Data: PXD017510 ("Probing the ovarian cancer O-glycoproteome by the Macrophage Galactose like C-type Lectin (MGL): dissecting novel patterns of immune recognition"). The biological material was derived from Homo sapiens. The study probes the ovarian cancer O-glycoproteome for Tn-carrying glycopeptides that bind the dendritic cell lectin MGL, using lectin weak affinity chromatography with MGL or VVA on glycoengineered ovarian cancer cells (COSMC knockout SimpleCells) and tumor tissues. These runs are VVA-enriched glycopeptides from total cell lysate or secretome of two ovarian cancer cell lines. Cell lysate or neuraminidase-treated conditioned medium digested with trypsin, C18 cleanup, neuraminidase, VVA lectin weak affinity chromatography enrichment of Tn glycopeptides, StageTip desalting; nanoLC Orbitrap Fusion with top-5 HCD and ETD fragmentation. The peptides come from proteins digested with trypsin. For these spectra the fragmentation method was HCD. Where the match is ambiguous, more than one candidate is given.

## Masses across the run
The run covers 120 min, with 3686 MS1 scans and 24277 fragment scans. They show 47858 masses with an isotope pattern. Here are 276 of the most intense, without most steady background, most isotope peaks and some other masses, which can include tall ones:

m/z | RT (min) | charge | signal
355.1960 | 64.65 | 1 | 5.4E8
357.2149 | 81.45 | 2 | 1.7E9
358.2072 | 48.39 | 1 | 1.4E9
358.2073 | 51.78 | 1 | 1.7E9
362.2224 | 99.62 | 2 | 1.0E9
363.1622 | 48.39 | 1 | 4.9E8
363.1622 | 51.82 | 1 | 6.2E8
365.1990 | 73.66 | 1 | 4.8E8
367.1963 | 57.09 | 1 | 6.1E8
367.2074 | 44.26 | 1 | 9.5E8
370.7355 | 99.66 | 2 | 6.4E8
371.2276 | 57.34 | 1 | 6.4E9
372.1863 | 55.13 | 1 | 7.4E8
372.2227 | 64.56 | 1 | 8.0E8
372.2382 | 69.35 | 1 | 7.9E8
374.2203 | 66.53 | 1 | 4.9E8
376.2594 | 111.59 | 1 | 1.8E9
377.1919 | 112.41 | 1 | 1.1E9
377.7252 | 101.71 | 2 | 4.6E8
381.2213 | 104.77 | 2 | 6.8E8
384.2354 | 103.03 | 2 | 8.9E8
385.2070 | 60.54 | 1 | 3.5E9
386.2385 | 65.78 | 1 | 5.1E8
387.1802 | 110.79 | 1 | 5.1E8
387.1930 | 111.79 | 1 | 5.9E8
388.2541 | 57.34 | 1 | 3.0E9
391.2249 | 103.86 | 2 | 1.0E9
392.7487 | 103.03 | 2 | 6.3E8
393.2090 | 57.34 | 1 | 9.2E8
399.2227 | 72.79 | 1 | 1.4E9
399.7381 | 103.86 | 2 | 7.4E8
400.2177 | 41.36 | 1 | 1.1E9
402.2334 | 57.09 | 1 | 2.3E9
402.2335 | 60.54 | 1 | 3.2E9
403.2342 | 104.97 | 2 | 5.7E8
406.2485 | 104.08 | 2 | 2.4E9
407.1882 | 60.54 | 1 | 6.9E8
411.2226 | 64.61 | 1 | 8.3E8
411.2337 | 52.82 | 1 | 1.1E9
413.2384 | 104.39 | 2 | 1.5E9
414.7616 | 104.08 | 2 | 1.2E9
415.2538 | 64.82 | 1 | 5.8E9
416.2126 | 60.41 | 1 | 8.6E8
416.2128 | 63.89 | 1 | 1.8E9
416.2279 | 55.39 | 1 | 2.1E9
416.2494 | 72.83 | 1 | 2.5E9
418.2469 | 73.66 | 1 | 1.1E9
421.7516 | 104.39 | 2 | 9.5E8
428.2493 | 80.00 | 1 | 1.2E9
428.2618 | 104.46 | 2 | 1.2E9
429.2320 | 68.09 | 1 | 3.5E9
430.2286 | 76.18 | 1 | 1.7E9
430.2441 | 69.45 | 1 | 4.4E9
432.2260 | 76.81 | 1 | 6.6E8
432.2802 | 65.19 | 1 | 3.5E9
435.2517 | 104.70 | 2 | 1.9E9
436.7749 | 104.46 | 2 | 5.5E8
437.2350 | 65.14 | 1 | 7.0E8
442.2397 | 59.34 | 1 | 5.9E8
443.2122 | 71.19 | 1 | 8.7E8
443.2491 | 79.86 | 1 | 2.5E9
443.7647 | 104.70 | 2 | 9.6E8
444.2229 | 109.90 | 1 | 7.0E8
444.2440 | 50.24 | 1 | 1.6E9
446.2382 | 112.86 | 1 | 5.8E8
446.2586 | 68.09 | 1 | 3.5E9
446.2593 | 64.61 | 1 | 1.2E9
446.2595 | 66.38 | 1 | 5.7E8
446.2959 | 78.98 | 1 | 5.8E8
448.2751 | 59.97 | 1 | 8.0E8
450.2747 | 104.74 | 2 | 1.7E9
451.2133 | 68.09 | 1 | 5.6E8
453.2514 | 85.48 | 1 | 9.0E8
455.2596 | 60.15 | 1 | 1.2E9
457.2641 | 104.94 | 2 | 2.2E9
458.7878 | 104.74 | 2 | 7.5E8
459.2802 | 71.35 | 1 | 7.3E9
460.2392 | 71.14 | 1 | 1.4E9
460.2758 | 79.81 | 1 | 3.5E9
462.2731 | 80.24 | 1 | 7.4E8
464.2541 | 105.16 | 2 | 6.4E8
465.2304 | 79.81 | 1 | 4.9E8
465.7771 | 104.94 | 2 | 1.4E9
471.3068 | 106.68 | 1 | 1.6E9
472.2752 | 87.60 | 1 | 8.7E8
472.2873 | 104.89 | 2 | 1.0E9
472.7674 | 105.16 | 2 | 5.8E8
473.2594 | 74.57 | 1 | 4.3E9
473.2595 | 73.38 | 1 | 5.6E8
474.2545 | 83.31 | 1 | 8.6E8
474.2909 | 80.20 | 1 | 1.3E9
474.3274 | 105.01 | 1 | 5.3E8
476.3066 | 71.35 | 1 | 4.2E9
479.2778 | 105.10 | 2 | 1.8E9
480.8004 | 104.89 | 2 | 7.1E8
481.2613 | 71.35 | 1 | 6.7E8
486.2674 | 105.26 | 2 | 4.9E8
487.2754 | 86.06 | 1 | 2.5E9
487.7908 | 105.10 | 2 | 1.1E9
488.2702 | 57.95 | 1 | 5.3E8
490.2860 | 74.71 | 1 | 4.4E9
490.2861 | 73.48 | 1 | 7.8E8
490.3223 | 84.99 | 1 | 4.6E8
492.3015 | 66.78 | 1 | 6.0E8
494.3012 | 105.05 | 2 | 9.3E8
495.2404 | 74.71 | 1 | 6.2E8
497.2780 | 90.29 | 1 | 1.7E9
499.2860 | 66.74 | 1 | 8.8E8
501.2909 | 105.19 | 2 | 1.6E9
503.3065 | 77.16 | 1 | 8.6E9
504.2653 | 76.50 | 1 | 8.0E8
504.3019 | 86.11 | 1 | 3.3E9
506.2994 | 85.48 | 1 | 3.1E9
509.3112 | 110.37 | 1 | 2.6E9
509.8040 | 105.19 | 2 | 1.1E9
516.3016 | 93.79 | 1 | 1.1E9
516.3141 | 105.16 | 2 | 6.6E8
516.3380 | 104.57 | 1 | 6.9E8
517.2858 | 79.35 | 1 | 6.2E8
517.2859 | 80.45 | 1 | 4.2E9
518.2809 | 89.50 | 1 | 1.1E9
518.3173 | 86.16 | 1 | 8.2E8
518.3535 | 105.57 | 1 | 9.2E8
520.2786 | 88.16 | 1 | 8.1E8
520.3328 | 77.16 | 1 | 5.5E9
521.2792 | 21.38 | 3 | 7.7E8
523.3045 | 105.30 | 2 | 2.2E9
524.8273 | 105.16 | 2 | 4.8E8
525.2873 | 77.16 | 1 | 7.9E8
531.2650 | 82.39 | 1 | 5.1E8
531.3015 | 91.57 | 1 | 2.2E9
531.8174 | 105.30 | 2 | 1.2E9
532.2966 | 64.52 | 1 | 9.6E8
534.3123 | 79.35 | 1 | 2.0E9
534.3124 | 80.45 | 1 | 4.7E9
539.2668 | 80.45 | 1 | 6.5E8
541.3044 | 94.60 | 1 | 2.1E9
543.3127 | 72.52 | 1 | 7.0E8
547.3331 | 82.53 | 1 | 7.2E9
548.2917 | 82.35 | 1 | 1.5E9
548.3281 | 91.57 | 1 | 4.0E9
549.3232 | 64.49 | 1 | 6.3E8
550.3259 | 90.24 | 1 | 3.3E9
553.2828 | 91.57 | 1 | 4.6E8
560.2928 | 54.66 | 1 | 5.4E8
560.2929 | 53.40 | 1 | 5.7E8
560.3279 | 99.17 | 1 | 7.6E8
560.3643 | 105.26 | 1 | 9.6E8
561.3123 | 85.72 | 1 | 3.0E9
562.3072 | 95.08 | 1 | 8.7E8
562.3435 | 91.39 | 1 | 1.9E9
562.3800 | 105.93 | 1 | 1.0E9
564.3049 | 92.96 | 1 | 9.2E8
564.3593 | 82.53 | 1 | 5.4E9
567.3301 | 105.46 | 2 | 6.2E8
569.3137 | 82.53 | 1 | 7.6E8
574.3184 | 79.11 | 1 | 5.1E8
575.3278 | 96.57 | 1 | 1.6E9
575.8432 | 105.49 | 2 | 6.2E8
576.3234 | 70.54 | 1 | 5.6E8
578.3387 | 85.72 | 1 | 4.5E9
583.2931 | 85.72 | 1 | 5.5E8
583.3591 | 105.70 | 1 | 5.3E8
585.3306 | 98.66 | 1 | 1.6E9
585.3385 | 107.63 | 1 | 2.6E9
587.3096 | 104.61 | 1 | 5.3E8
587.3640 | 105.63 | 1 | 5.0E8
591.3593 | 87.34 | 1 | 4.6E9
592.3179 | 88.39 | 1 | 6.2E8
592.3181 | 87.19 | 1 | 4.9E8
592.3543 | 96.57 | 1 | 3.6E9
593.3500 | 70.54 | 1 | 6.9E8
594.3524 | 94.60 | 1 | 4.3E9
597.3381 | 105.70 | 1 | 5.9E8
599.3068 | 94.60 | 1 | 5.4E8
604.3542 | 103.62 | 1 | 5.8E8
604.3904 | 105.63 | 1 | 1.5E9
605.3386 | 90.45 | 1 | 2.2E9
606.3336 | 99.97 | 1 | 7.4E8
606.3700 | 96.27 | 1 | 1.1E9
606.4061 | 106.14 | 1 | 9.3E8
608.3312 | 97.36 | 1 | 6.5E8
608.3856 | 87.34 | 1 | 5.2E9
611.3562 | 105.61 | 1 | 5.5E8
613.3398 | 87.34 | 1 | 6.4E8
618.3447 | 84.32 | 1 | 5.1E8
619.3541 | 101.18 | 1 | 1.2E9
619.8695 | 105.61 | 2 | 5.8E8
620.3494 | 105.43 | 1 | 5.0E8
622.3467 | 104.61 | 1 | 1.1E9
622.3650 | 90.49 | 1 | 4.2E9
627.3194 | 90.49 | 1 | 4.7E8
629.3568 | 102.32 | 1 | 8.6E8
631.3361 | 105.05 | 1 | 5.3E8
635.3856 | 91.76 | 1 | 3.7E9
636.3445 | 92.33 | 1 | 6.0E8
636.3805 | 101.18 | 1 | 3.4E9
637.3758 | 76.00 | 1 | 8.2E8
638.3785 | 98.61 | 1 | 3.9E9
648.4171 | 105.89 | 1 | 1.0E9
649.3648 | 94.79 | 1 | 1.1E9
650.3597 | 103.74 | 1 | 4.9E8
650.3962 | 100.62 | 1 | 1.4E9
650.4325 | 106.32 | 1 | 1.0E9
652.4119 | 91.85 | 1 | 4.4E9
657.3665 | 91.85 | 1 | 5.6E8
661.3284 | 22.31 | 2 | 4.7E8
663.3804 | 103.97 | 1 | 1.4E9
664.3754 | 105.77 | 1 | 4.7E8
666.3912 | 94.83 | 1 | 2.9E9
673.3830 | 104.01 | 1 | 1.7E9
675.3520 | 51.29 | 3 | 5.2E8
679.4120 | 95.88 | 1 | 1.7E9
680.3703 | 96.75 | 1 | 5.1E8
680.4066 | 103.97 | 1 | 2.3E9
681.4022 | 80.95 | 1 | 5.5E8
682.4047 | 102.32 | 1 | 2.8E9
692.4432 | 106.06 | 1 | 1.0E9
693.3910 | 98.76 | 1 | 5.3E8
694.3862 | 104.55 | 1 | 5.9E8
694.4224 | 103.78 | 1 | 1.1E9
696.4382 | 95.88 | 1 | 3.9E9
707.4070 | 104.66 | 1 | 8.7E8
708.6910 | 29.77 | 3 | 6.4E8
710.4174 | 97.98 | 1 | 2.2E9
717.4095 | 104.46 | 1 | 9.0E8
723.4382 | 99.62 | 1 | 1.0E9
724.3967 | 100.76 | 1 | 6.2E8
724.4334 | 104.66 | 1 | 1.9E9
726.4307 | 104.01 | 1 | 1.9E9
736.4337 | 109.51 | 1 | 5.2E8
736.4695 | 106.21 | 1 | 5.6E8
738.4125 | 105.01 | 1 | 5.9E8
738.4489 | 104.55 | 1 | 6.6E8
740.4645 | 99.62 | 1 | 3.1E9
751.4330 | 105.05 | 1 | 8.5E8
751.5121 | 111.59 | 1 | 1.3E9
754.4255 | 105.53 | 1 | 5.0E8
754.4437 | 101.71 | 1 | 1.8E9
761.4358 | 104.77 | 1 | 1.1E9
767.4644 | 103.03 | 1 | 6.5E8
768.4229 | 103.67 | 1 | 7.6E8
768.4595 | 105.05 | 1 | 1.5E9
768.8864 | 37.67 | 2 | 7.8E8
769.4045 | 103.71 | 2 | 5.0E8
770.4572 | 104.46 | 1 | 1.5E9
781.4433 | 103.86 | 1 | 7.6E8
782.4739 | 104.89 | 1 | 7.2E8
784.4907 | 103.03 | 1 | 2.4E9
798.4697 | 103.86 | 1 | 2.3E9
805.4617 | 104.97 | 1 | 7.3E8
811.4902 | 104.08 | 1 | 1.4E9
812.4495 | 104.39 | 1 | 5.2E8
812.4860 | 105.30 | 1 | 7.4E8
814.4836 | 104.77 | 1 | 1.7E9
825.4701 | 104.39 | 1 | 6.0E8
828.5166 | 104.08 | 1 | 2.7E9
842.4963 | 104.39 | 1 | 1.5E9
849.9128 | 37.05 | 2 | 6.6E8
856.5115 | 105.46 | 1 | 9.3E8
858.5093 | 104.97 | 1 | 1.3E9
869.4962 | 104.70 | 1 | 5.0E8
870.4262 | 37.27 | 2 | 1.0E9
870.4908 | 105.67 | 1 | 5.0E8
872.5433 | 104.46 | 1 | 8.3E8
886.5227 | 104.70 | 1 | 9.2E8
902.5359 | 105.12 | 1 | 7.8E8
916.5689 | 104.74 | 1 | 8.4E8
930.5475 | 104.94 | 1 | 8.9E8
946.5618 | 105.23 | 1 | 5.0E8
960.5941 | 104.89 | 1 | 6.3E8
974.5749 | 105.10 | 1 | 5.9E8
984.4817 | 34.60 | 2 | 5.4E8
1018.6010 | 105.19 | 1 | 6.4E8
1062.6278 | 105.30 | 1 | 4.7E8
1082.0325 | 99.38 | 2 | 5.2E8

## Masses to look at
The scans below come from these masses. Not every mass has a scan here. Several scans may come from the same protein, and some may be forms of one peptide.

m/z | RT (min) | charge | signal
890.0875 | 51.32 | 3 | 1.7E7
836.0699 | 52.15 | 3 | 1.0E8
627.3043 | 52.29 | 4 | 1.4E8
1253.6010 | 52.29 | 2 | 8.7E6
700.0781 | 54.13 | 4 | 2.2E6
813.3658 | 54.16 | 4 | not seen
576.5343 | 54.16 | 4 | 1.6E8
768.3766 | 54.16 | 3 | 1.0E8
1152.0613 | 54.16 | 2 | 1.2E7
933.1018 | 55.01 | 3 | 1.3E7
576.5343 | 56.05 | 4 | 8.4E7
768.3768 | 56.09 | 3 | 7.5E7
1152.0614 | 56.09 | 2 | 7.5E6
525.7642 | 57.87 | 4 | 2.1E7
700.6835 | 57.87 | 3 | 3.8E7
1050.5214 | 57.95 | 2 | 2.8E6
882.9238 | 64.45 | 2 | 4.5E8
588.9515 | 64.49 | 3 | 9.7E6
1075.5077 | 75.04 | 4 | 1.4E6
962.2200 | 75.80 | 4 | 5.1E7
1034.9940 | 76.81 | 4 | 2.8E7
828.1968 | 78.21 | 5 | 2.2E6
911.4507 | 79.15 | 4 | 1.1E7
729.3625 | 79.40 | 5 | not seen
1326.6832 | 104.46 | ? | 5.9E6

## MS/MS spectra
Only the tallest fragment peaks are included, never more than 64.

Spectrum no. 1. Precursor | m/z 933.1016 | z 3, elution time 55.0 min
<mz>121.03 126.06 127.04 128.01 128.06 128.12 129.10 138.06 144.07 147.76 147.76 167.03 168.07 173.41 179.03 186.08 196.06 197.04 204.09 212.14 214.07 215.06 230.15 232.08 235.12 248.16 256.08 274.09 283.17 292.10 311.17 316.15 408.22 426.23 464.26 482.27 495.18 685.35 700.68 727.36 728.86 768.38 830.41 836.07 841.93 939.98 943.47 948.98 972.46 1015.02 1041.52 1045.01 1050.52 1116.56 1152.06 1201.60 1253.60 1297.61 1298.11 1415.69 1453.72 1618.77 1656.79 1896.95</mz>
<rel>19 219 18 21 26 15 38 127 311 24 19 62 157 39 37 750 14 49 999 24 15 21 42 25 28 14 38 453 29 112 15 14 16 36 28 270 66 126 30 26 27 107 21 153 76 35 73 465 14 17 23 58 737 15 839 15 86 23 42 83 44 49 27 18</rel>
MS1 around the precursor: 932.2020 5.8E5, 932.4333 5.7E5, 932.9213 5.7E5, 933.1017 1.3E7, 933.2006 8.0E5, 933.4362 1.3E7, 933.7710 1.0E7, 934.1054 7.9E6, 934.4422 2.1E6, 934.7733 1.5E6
Fragment annotation: -
First choice: no reliable match

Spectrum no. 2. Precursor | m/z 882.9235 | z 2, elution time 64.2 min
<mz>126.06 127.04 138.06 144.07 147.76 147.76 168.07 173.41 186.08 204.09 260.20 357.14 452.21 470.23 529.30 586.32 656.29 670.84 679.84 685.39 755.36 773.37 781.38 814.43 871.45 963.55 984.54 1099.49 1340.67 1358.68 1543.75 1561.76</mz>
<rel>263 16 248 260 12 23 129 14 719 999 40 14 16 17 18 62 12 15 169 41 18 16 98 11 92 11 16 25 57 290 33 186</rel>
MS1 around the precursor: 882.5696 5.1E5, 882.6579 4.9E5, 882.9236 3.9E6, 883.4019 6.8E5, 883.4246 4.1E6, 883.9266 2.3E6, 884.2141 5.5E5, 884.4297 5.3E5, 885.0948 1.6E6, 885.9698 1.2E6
Fragment annotation: y2 +LK = 260.20, y5 +GPD = 529.30, y6 +G = 586.32, y7 +V = 685.39, y8 +E = 814.43, y9 +G = 871.45, y10 +L = 984.54, b8 = 773.37, b12 = 1099.49, b4-H2O = 357.14, b5-H2O = 470.23, b7-H2O = 656.29, b8-H2O = 755.36, oxonium HexNAc fragment = 138.06, oxonium HexNAc fragment = 144.07, oxonium HexNAc-2H2O = 168.07, oxonium HexNAc-H2O = 186.08, oxonium HexNAc = 204.09, Y0++ = 679.84, Y1++ = 781.38, Y0 = 1358.68, Y1 = 1561.76
First choice: EGTSLGEVGGPDLK, carrying O-linked sugar of composition HexNAc2 (+406.159 Da) at an undetermined site - probable
From: Nidogen-2 (NID2, Q14112)

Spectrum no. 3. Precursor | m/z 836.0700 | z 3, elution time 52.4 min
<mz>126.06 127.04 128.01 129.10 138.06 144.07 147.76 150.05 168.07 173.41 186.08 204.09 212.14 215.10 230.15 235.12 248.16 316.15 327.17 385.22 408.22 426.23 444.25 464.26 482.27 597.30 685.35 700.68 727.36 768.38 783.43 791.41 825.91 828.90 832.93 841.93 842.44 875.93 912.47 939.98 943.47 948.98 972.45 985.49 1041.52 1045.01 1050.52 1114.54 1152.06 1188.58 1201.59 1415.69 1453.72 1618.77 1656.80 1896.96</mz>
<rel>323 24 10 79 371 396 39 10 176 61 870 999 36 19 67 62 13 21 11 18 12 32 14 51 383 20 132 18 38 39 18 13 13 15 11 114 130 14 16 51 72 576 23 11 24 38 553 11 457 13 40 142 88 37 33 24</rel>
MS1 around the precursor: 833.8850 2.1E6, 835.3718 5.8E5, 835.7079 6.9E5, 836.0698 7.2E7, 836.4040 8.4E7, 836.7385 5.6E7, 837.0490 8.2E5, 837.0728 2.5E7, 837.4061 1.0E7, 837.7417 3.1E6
Fragment annotation: y2 +TK = 248.16, y3 +H = 385.22, y4 +P = 482.27, y5 +D = 597.30, y9 = 985.49, y10 +E = 1114.54, y13 +PLE = 1453.72, y13++ = 727.36, y14++ +K = 791.41, y15++ +T = 841.93, b2 +VD = 215.10, b3 +T = 316.15, b4 +K = 444.25, b7 +PLE = 783.43, b8 +E = 912.47, b13 = 1415.69, b16++ +PHT = 875.93, y1-H2O = 129.10, y2-H2O = 230.15, y4-H2O = 464.26, y15-H2O++ = 832.93, b4-H2O = 426.23, oxonium HexNAc fragment = 138.06, oxonium HexNAc fragment = 144.07, oxonium HexNAc-2H2O = 168.07, oxonium HexNAc-H2O = 186.08, oxonium HexNAc = 204.09, Y1+++ = 700.68, Y0++ = 948.98, Y1++ = 1050.52, Y0 = 1896.96, internal PH = 235.12, y15++ isotope = 842.44
First choice: VDTKPLEESSTLDPHTK, carrying O-linked sugar of composition HexNAc3 (+609.238 Da) at an undetermined site - probable
From: Nidogen-2 (NID2, Q14112)

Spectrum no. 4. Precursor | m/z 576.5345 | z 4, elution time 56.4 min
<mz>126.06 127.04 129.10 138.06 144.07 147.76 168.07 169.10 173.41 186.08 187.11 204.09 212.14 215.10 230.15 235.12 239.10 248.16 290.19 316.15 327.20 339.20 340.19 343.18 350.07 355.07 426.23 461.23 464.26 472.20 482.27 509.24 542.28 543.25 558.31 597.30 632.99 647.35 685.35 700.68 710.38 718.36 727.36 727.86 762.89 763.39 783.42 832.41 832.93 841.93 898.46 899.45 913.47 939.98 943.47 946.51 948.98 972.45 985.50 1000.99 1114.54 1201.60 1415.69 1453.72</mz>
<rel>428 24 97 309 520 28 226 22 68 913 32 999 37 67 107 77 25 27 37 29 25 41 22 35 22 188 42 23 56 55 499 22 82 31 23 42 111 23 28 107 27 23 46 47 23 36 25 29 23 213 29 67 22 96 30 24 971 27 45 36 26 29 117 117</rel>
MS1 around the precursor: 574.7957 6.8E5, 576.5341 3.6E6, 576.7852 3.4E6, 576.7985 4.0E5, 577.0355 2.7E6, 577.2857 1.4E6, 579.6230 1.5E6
Fragment annotation: y2 +TK = 248.16, y4 +PH = 482.27, y5 +D = 597.30, y6 +L = 710.38, y8 +ST = 898.46, y9 +S = 985.50, y10 +E = 1114.54, y13 +PLE = 1453.72, y13++ = 727.36, y15++ +TK = 841.93, y16++ +D = 899.45, b2 +VD = 215.10, b3 +T = 316.15, b7 = 783.42, b13 = 1415.69, y1-H2O = 129.10, y2-H2O = 230.15, y4-H2O = 464.26, y13-H2O++ = 718.36, y15-H2O++ = 832.93, b4-H2O = 426.23, a2 = 187.11, oxonium HexNAc fragment = 138.06, oxonium HexNAc fragment = 144.07, oxonium HexNAc-2H2O = 168.07, oxonium HexNAc-H2O = 186.08, oxonium HexNAc = 204.09, Y0+++ = 632.99, Y1+++ = 700.68, Y0++ = 948.98, internal PH = 235.12, internal TKP = 327.20, internal PLE = 340.19, y13++ isotope = 727.86
First choice: VDTKPLEESSTLDPHTK with O-linked sugar of composition HexNAc2 (+406.159 Da) (unlocalised) - probable
From: Nidogen-2 (NID2, Q14112)

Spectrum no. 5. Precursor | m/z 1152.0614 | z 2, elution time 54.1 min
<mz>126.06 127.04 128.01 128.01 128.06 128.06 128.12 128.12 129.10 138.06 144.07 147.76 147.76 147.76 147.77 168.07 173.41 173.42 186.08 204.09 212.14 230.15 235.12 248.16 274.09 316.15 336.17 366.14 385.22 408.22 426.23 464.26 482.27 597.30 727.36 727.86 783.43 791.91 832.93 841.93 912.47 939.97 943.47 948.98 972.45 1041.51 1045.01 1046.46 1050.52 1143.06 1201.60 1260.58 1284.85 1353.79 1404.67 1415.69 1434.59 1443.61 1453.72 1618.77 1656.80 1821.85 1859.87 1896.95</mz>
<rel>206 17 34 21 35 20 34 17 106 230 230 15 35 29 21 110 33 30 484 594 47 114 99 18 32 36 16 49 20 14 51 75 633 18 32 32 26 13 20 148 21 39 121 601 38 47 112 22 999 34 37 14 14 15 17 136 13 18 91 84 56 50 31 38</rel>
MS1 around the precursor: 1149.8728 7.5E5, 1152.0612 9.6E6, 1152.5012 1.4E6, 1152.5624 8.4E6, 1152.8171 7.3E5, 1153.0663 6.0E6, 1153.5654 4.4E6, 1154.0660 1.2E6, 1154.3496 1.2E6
Fragment annotation: y2 +TK = 248.16, y3 +H = 385.22, y4 +P = 482.27, y5 +D = 597.30, y13 = 1859.87, y15++ +TK = 1045.01, b3 +VDT = 316.15, b7 = 783.43, b8 +E = 912.47, b13 = 1821.85, y1-H2O = 129.10, y2-H2O = 230.15, y4-H2O = 464.26, b4-H2O = 426.23, parent-H2O++ = 1143.06
First choice: VDTKPLEESS[HexNAc]T[HexNAc]LDPHTK - unlikely; else VDTKPLEES[HexNAc]ST[HexNAc]LDPHTK - unlikely; else VDTKPLEES[HexNAc]S[HexNAc]TLDPHTK - unlikely
The site of the modification is ambiguous.
From: Nidogen-2 (NID2, Q14112)

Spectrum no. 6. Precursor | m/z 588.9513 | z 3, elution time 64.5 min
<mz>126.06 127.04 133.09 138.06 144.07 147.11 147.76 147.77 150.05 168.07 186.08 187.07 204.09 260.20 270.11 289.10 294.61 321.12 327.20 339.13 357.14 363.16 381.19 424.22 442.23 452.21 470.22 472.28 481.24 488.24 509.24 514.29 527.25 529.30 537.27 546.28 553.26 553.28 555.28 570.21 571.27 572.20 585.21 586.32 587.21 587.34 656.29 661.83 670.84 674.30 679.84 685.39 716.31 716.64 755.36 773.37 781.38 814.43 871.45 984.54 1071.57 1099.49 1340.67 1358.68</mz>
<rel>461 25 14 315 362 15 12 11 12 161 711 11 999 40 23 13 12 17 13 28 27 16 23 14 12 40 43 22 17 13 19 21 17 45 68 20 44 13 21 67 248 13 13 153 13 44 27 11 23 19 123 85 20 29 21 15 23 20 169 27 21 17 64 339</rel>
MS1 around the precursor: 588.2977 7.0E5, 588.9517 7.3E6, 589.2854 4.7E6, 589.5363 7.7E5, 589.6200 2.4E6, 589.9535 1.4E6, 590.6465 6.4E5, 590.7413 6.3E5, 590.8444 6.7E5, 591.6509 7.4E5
Fragment annotation: y1 +K = 147.11, y2 +L = 260.20, y4 +PD = 472.28, y5 +G = 529.30, y6 +G = 586.32, y7 +V = 685.39, y8 +E = 814.43, y9 +G = 871.45, y10 +L = 984.54, y11 +S = 1071.57, b2 +EG = 187.07, b5 +TSL = 488.24, b7 +GE = 674.30, b8 +V = 773.37, b12 = 1099.49, b3-H2O = 270.11, b4-H2O = 357.14, b5-H2O = 470.22, b6-H2O = 527.25, b7-H2O = 656.29, b8-H2O = 755.36, oxonium HexNAc fragment = 138.06, oxonium HexNAc fragment = 144.07, oxonium HexNAc-2H2O = 168.07, oxonium HexNAc-H2O = 186.08, oxonium HexNAc = 204.09, Y0++ = 679.84, Y1++ = 781.38, Y0 = 1358.68
First choice: EGTSLGEVGGPDLK and O-linked sugar of composition HexNAc2 (+406.159 Da), position not fixed by the fragments - probable
From: Nidogen-2 (NID2, Q14112)

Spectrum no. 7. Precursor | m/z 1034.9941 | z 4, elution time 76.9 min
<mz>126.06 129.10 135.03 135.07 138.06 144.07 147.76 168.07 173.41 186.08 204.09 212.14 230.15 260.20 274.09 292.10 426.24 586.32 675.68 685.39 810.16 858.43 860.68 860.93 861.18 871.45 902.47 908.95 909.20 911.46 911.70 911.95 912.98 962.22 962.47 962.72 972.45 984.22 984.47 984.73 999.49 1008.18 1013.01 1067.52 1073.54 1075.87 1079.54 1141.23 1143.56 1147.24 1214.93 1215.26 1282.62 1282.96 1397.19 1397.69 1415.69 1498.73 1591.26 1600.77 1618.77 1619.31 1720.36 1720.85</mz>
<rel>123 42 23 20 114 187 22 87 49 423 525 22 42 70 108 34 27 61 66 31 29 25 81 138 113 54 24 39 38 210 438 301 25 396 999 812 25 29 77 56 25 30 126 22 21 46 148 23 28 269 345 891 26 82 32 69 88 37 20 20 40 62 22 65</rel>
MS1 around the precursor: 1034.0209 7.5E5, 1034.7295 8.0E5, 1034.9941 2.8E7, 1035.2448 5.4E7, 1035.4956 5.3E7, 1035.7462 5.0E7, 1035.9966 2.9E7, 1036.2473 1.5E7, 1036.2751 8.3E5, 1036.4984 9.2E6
Fragment annotation: -
First choice: no peptide assigned

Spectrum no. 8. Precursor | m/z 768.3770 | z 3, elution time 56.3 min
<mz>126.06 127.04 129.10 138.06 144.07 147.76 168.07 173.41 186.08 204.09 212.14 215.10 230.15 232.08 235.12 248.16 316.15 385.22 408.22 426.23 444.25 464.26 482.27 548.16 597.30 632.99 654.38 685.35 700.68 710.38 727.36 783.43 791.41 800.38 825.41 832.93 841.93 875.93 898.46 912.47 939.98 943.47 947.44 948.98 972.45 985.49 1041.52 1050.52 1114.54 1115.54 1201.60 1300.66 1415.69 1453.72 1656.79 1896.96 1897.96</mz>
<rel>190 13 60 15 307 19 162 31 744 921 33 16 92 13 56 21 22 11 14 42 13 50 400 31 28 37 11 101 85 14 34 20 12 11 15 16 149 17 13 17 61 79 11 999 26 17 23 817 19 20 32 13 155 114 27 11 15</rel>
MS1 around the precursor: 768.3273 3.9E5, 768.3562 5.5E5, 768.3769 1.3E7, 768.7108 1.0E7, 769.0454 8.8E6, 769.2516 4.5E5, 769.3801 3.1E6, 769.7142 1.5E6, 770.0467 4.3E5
Fragment annotation: -
First choice: no peptide assigned

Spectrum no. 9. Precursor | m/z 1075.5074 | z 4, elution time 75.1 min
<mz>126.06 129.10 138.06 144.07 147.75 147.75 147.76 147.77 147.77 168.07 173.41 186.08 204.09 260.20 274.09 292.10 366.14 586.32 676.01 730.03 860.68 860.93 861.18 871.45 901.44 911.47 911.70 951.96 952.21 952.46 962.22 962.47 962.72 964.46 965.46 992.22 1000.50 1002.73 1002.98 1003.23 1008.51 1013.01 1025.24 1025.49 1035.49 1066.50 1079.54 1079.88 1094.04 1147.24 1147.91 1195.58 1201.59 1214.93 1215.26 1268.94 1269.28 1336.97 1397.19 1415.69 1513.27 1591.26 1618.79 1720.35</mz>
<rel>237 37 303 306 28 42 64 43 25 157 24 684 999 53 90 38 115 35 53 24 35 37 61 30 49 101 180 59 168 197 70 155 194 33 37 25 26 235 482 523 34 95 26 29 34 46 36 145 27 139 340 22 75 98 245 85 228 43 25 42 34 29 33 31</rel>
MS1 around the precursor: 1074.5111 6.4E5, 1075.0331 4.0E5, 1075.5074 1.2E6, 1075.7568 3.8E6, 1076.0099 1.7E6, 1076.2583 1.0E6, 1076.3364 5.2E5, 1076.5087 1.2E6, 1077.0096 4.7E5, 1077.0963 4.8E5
Fragment annotation: -
First choice: not identified

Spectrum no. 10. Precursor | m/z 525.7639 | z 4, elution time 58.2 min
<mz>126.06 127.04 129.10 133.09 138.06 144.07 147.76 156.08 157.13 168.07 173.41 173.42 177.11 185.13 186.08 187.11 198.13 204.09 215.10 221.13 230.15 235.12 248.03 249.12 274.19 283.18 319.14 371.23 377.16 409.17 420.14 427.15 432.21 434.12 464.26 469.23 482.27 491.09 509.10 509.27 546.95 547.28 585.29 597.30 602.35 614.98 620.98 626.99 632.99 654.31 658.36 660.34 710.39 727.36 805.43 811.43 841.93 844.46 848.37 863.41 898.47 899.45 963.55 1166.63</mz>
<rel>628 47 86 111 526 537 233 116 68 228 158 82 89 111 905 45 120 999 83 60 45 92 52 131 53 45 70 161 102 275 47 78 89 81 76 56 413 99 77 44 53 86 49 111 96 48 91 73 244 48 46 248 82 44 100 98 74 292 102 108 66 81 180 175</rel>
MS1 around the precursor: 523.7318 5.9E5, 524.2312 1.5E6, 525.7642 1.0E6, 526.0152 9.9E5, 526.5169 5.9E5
Fragment annotation: y4 = 482.27, y5 +D = 597.30, y6 +L = 710.39, y7 +T = 811.43, y8 +S = 898.47, y13++ = 727.36, y15++ +TK = 841.93, y16++ +D = 899.45, b2 +VD = 215.10, y1-H2O = 129.10, y2-H2O = 230.15, y4-H2O = 464.26, b11-H2O++ = 585.29, a2 = 187.11, oxonium HexNAc fragment = 138.06, oxonium HexNAc fragment = 144.07, oxonium HexNAc-2H2O = 168.07, oxonium HexNAc-H2O = 186.08, oxonium HexNAc = 204.09, Y0+++ = 632.99, internal PH = 235.12, internal PLEE = 469.23
First choice: VDTKPLEESSTLDPHTK with O-linked sugar of composition HexNAc1 (+203.079 Da); the site is not settled - probable
From: Nidogen-2 (NID2, Q14112)

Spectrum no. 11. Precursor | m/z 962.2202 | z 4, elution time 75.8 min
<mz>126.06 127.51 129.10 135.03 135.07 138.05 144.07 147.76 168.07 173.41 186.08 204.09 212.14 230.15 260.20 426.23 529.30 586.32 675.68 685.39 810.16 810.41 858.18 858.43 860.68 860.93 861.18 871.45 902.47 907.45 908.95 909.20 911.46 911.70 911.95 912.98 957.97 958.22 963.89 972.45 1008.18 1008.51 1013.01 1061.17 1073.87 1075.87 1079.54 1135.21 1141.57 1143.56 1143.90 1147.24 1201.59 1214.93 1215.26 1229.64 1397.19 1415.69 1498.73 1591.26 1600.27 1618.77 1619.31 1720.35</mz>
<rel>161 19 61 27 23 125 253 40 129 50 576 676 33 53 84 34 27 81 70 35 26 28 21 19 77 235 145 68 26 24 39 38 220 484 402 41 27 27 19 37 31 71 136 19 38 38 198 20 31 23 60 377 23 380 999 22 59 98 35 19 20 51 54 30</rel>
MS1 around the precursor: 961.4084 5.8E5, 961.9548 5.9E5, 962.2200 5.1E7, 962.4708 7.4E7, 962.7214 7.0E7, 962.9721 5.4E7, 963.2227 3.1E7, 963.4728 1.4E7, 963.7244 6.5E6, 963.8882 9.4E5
Fragment annotation: -
First choice: not identified

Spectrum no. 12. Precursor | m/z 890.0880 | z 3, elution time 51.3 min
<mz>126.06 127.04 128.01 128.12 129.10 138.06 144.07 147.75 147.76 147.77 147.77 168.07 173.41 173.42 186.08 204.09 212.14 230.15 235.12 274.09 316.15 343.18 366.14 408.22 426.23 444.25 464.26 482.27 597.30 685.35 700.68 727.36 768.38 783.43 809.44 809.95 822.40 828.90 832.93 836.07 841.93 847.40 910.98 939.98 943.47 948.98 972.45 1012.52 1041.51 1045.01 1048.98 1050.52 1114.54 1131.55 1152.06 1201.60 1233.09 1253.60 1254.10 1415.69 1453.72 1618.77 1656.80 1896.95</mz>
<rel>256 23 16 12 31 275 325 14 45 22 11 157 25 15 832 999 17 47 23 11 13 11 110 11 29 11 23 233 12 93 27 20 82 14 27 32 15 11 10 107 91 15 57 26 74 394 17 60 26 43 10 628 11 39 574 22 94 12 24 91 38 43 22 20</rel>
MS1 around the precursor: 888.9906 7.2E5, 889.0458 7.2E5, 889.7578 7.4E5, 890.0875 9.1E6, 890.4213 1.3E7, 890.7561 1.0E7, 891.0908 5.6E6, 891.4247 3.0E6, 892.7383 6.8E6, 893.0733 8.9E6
Fragment annotation: -
First choice: no reliable match

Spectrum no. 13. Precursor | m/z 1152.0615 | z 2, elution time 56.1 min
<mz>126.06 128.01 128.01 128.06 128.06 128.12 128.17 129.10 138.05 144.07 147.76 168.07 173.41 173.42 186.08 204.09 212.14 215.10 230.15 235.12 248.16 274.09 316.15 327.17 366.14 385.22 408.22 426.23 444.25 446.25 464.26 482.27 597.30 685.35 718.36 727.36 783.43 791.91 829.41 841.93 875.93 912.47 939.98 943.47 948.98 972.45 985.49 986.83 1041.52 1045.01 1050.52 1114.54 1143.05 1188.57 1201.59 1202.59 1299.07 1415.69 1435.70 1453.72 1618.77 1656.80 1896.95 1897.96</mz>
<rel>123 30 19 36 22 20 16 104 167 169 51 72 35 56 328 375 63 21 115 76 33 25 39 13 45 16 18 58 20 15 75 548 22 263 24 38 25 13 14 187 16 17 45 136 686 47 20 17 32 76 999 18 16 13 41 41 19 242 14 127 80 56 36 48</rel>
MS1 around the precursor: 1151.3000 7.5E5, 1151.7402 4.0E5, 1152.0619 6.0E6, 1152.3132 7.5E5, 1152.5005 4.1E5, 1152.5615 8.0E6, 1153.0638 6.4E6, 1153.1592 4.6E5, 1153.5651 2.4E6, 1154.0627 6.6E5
Fragment annotation: y2 +TK = 248.16, y3 +H = 385.22, y4 +P = 482.27, y5 +D = 597.30, y15++ = 1045.01, b2 +VD = 215.10, b3 +T = 316.15, b4 +K = 444.25, b7 +PLE = 783.43, b8 +E = 912.47, y1-H2O = 129.10, y2-H2O = 230.15, y4-H2O = 464.26, b4-H2O = 426.23, parent-H2O++ = 1143.05
First choice: VDTKPLEES[HexNAc]ST[HexNAc]LDPHTK - possible; else VDTKPLEES[HexNAc]S[HexNAc]TLDPHTK - unlikely; else VDTKPLEESS[HexNAc]T[HexNAc]LDPHTK - unlikely
The site of the modification is ambiguous.
From: Nidogen-2 (NID2, Q14112)

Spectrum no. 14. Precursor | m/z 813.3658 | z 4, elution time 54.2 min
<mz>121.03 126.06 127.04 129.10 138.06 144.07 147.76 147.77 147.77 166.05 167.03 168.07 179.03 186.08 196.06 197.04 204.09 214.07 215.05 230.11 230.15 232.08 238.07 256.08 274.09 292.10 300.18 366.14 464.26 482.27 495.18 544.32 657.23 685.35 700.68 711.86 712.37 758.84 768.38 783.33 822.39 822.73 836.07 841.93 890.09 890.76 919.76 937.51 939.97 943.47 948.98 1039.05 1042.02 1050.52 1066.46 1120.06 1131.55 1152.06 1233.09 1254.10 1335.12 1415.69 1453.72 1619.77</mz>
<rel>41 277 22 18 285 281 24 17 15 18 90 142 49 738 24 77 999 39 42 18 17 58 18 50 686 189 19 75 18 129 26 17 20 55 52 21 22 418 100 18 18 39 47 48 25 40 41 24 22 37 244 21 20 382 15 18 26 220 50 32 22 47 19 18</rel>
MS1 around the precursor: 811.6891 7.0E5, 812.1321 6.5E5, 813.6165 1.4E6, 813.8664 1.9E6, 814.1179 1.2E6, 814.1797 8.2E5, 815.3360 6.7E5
Fragment annotation: -
First choice: no reliable match

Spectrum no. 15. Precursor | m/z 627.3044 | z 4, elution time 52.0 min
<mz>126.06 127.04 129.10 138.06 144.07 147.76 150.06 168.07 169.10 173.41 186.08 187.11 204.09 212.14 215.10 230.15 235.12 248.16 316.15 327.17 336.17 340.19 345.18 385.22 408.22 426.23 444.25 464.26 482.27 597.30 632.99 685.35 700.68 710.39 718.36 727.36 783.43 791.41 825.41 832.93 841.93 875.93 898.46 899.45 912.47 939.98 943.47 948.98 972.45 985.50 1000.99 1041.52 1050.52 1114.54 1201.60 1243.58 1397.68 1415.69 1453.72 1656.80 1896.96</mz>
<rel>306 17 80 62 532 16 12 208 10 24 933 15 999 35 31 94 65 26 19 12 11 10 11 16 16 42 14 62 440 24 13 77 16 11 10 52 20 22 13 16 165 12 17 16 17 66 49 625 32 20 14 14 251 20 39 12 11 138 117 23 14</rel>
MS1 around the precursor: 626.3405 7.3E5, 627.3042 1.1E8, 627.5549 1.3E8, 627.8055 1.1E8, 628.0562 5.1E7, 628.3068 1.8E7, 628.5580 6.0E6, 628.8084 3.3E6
Fragment annotation: y2 +TK = 248.16, y3 +H = 385.22, y4 +P = 482.27, y5 +D = 597.30, y6 +L = 710.39, y8 +ST = 898.46, y9 +S = 985.50, y10 +E = 1114.54, y11 +E = 1243.58, y13 +PL = 1453.72, y13++ = 727.36, y14++ +K = 791.41, y15++ +T = 841.93, y16++ +D = 899.45, b2 +VD = 215.10, b3 +T = 316.15, b4 +K = 444.25, b7 +PLE = 783.43, b8 +E = 912.47, b13 = 1415.69, b15++ +PH = 825.41, b16++ +T = 875.93, y1-H2O = 129.10, y2-H2O = 230.15, y4-H2O = 464.26, y13-H2O++ = 718.36, y15-H2O++ = 832.93, b4-H2O = 426.23, b13-H2O = 1397.68, a2 = 187.11, oxonium HexNAc fragment = 138.06, oxonium HexNAc fragment = 144.07, oxonium HexNAc-2H2O = 168.07, oxonium HexNAc-H2O = 186.08, oxonium HexNAc = 204.09, Y0+++ = 632.99, Y1+++ = 700.68, Y0++ = 948.98, Y1++ = 1050.52, Y0 = 1896.96, internal PH = 235.12, internal DTK-H2O = 327.17, internal PHT = 336.17, internal PLE = 340.19, internal DTK = 345.18
First choice: VDTKPLEESSTLDPHTK plus O-linked sugar of composition HexNAc3 (+609.238 Da), site not determined - probable
From: Nidogen-2 (NID2, Q14112)

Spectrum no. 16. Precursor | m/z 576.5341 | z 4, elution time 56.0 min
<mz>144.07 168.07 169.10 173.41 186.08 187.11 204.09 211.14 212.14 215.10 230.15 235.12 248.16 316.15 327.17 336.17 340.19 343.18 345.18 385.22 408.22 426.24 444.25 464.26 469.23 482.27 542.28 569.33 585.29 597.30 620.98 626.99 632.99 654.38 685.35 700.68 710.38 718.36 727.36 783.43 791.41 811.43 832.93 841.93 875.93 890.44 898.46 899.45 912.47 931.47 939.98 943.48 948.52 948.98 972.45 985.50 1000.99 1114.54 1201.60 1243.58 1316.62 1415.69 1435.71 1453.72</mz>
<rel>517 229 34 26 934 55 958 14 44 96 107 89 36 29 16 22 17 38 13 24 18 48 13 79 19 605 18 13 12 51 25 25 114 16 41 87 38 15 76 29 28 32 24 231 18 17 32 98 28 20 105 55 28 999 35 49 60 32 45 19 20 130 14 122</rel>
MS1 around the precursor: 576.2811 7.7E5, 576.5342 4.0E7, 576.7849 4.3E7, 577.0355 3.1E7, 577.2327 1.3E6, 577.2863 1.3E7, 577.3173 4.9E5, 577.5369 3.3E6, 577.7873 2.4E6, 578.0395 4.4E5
Fragment annotation: y2 +TK = 248.16, y3 +H = 385.22, y4 +P = 482.27, y5 +D = 597.30, y6 +L = 710.38, y7 +T = 811.43, b2 +VD = 215.10, b3 +T = 316.15, b4 +K = 444.25, b6 +PL = 654.38, b7 +E = 783.43, b8 +E = 912.47, y2-H2O = 230.15, y4-H2O = 464.26, b4-H2O = 426.24, a2 = 187.11
First choice: VDTKPLEES[HexNAc]S[HexNAc]TLDPHTK - likely; else VDTKPLEESS[HexNAc]T[HexNAc]LDPHTK - unlikely; else VDTKPLEES[HexNAc]ST[HexNAc]LDPHTK - unlikely
The site of the modification is ambiguous.
From: Nidogen-2 (NID2, Q14112)

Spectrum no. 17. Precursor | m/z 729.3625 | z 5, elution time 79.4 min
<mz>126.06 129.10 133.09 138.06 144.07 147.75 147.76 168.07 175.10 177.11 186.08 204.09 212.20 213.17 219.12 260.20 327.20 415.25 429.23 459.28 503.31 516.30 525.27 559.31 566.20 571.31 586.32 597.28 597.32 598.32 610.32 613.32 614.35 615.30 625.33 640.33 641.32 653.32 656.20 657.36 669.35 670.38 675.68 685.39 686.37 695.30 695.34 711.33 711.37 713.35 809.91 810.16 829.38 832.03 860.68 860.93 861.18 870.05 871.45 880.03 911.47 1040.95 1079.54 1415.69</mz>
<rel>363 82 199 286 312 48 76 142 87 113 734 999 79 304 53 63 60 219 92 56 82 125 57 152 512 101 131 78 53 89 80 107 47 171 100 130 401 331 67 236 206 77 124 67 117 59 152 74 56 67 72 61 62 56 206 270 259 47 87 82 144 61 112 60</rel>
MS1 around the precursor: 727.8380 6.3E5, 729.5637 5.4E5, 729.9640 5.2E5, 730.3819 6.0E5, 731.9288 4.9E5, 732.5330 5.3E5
Fragment annotation: -
First choice: none found

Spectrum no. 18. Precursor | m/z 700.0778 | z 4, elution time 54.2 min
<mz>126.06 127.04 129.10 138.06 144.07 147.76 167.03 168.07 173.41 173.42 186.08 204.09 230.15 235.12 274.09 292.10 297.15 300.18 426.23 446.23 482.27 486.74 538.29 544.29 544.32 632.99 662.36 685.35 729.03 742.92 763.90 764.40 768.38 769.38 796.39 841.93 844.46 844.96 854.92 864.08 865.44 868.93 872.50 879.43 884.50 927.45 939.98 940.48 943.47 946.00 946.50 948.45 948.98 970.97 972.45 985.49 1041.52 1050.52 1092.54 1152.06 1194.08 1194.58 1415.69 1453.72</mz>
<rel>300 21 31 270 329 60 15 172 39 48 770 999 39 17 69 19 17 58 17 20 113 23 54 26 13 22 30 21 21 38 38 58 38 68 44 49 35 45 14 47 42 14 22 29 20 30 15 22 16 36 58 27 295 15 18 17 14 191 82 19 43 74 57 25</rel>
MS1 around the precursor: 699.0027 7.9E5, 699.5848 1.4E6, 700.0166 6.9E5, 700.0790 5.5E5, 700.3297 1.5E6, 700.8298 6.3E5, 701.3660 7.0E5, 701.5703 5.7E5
Fragment annotation: -
First choice: no confident match

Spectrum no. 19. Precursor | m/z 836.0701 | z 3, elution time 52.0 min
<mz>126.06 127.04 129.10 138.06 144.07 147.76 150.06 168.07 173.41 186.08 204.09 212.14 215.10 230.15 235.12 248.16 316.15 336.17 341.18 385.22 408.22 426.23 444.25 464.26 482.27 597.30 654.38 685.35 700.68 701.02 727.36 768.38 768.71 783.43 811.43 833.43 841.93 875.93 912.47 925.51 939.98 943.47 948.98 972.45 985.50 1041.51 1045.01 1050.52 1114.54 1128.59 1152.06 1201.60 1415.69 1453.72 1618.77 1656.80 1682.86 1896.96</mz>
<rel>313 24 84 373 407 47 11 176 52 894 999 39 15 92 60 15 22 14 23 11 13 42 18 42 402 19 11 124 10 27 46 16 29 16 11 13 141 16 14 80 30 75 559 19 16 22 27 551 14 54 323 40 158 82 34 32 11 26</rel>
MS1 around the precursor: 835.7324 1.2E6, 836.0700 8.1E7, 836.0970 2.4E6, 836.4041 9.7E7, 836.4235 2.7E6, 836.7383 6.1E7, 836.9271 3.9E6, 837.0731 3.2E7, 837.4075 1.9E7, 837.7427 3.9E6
Fragment annotation: y2 +TK = 248.16, y3 +H = 385.22, y4 +P = 482.27, y5 +D = 597.30, y7 +TL = 811.43, y9 +SS = 985.50, y10 +E = 1114.54, y13 +PLE = 1453.72, y13++ = 727.36, y15 +TK = 1682.86, y15++ = 841.93, b2 +VD = 215.10, b3 +T = 316.15, b4 +K = 444.25, b6 +PL = 654.38, b7 +E = 783.43, b8 +E = 912.47, b13 = 1415.69, b16++ +PHT = 875.93, y1-H2O = 129.10, y2-H2O = 230.15, y4-H2O = 464.26, b4-H2O = 426.23, oxonium HexNAc fragment = 138.06, oxonium HexNAc fragment = 144.07, oxonium HexNAc-2H2O = 168.07, oxonium HexNAc-H2O = 186.08, oxonium HexNAc = 204.09, Y1+++ = 700.68, Y0++ = 948.98, Y1++ = 1050.52, Y0 = 1896.96, internal PH = 235.12, internal PHT = 336.17
First choice: VDTKPLEESSTLDPHTK plus O-linked sugar of composition HexNAc3 (+609.238 Da), site not determined - probable
From: Nidogen-2 (NID2, Q14112)

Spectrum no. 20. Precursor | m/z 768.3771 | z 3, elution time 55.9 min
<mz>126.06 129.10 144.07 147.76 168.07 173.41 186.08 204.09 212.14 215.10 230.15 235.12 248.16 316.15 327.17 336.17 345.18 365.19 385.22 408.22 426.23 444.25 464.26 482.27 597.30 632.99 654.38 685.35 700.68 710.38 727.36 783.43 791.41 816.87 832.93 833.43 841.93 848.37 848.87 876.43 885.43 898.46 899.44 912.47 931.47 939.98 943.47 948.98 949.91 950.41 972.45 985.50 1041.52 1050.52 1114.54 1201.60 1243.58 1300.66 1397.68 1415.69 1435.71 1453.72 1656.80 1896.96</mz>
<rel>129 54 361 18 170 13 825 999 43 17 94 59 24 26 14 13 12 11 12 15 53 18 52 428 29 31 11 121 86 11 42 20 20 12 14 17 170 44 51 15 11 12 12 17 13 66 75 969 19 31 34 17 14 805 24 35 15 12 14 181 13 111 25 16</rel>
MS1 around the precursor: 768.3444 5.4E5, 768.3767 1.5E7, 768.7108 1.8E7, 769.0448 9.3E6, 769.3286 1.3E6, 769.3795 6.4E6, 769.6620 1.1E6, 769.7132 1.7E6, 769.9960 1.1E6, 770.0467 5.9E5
Fragment annotation: y2 +TK = 248.16, y3 +H = 385.22, y4 +P = 482.27, y5 +D = 597.30, y6 +L = 710.38, b2 +VD = 215.10, b3 +T = 316.15, b4 +K = 444.25, b6 +PL = 654.38, b7 +E = 783.43, b8 +E = 912.47, y1-H2O = 129.10, y2-H2O = 230.15, y4-H2O = 464.26, b4-H2O = 426.23
First choice: VDTKPLEESS[HexNAc]T[HexNAc]LDPHTK - unlikely; else VDTKPLEES[HexNAc]ST[HexNAc]LDPHTK - unlikely; else VDTKPLEES[HexNAc]S[HexNAc]TLDPHTK - unlikely
The site of the modification is ambiguous.
From: Nidogen-2 (NID2, Q14112), if the peptide is right

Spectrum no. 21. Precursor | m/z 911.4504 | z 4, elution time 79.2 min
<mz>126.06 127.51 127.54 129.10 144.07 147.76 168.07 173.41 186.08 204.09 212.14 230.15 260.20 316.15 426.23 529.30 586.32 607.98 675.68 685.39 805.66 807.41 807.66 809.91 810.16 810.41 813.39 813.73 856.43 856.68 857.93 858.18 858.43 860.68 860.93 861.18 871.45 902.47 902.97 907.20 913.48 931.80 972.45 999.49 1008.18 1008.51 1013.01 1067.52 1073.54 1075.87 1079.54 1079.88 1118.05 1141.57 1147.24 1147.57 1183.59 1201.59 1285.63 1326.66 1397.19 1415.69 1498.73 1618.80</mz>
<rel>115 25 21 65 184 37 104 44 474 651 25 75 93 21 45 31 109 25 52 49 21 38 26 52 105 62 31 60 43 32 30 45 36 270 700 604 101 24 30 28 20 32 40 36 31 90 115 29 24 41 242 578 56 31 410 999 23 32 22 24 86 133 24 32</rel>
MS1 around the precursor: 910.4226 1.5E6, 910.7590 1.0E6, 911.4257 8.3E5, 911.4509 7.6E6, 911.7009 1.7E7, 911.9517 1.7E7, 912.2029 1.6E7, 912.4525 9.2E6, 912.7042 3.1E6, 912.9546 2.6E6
Fragment annotation: -
First choice: unassigned

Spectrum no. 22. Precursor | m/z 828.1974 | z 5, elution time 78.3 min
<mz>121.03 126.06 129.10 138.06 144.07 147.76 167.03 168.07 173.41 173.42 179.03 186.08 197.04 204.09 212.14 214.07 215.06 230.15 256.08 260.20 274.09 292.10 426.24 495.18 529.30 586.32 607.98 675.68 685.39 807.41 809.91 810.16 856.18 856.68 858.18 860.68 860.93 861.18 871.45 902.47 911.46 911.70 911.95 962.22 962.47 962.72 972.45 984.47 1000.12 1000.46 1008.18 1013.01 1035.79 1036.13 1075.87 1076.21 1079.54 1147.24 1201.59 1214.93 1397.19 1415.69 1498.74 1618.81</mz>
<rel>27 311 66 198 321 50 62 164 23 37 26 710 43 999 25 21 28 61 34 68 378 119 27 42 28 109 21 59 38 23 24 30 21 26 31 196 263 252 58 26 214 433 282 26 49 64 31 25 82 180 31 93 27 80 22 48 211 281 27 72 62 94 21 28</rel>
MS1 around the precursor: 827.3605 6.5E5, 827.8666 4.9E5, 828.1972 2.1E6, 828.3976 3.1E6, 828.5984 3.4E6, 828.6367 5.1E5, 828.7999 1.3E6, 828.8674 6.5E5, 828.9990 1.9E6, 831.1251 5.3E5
Fragment annotation: -
First choice: no confident match

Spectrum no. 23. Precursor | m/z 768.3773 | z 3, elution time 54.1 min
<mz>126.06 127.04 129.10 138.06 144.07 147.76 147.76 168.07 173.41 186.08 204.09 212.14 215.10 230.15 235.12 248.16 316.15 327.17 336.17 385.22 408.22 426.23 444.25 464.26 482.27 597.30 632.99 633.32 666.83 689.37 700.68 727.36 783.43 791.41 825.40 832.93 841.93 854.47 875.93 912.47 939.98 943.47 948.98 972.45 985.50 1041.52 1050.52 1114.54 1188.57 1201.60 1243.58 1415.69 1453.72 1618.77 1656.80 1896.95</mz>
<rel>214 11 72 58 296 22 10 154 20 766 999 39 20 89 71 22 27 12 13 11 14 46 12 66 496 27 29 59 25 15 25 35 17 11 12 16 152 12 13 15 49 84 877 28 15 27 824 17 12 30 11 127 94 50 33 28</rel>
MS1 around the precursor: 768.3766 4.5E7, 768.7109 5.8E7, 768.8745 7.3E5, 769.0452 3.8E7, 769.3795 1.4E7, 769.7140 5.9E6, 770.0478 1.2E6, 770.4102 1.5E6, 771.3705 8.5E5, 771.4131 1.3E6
Fragment annotation: y2 +TK = 248.16, y3 +H = 385.22, y4 +P = 482.27, y5 +D = 597.30, y9 = 985.50, y10 +E = 1114.54, y11 +E = 1243.58, y13 +PL = 1453.72, y13++ = 727.36, y14++ +K = 791.41, y15++ +T = 841.93, b2 +VD = 215.10, b3 +T = 316.15, b4 +K = 444.25, b7 +PLE = 783.43, b8 +E = 912.47, b13 = 1415.69, b15++ +PH = 825.40, b16++ +T = 875.93, y1-H2O = 129.10, y2-H2O = 230.15, y4-H2O = 464.26, y15-H2O++ = 832.93, b4-H2O = 426.23, oxonium HexNAc fragment = 138.06, oxonium HexNAc fragment = 144.07, oxonium HexNAc-2H2O = 168.07, oxonium HexNAc-H2O = 186.08, oxonium HexNAc = 204.09, Y0+++ = 632.99, Y1+++ = 700.68, Y0++ = 948.98, Y1++ = 1050.52, Y0 = 1896.95, internal PH = 235.12, internal PHT = 336.17, Y0+++ isotope = 633.32
First choice: VDTKPLEESSTLDPHTK with O-linked sugar of composition HexNAc2 (+406.159 Da) (unlocalised) - probable
From: Nidogen-2 (NID2, Q14112)

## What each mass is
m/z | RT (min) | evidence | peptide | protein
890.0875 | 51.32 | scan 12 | not assigned | -
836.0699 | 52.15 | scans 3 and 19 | VDTKPLEESSTLDPHTK and O-linked sugar of composition HexNAc3 (+609.238 Da), position not fixed by the fragments | NID2
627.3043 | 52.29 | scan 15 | VDTKPLEESSTLDPHTK, carrying O-linked sugar of composition HexNAc3 (+609.238 Da) at an undetermined site | NID2
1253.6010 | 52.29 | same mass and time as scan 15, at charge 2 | VDTKPLEESSTLDPHTK with O-linked sugar of composition HexNAc3 (+609.238 Da); the site is not settled | NID2
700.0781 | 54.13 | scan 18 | not assigned | -
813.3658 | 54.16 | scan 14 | not assigned | -
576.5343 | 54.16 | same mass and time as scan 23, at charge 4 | VDTKPLEESSTLDPHTK plus O-linked sugar of composition HexNAc2 (+406.159 Da), site not determined | NID2
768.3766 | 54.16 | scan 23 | VDTKPLEESSTLDPHTK and O-linked sugar of composition HexNAc2 (+406.159 Da), position not fixed by the fragments | NID2
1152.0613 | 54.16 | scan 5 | VDTKPLEESS[HexNAc]T[HexNAc]LDPHTK (site uncertain) | NID2
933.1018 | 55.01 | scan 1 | not assigned | -
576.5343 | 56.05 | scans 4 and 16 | VDTKPLEESSTLDPHTK and O-linked sugar of composition HexNAc2 (+406.159 Da), position not fixed by the fragments | NID2
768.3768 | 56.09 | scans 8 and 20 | VDTKPLEESS[HexNAc]T[HexNAc]LDPHTK (only a guess) | NID2, if the peptide is right
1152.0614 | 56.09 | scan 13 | VDTKPLEES[HexNAc]ST[HexNAc]LDPHTK (site uncertain) | NID2
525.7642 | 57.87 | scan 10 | VDTKPLEESSTLDPHTK with O-linked sugar of composition HexNAc1 (+203.079 Da); the site is not settled | NID2
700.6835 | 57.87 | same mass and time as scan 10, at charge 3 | VDTKPLEESSTLDPHTK plus O-linked sugar of composition HexNAc1 (+203.079 Da), site not determined | NID2
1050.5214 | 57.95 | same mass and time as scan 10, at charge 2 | VDTKPLEESSTLDPHTK + O-linked sugar of composition HexNAc1 (+203.079 Da) (site open) | NID2
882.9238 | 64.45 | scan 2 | EGTSLGEVGGPDLK + O-linked sugar of composition HexNAc2 (+406.159 Da) (site open) | NID2
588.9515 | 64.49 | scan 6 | EGTSLGEVGGPDLK and O-linked sugar of composition HexNAc2 (+406.159 Da), position not fixed by the fragments | NID2
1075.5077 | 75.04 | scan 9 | not assigned | -
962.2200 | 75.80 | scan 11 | not assigned | -
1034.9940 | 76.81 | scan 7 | not assigned | -
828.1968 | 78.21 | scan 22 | not assigned | -
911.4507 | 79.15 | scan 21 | not assigned | -
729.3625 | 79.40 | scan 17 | not assigned | -
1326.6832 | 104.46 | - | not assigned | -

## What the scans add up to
- Scans 2, 3, 4, 5, 6, 10, 13, 15, 16, 19 and 23: 2 peptides of Nidogen-2 (NID2, Q14112). These scans cover residues 350-380 of its 1375 residues. Scan 20 may belong here too.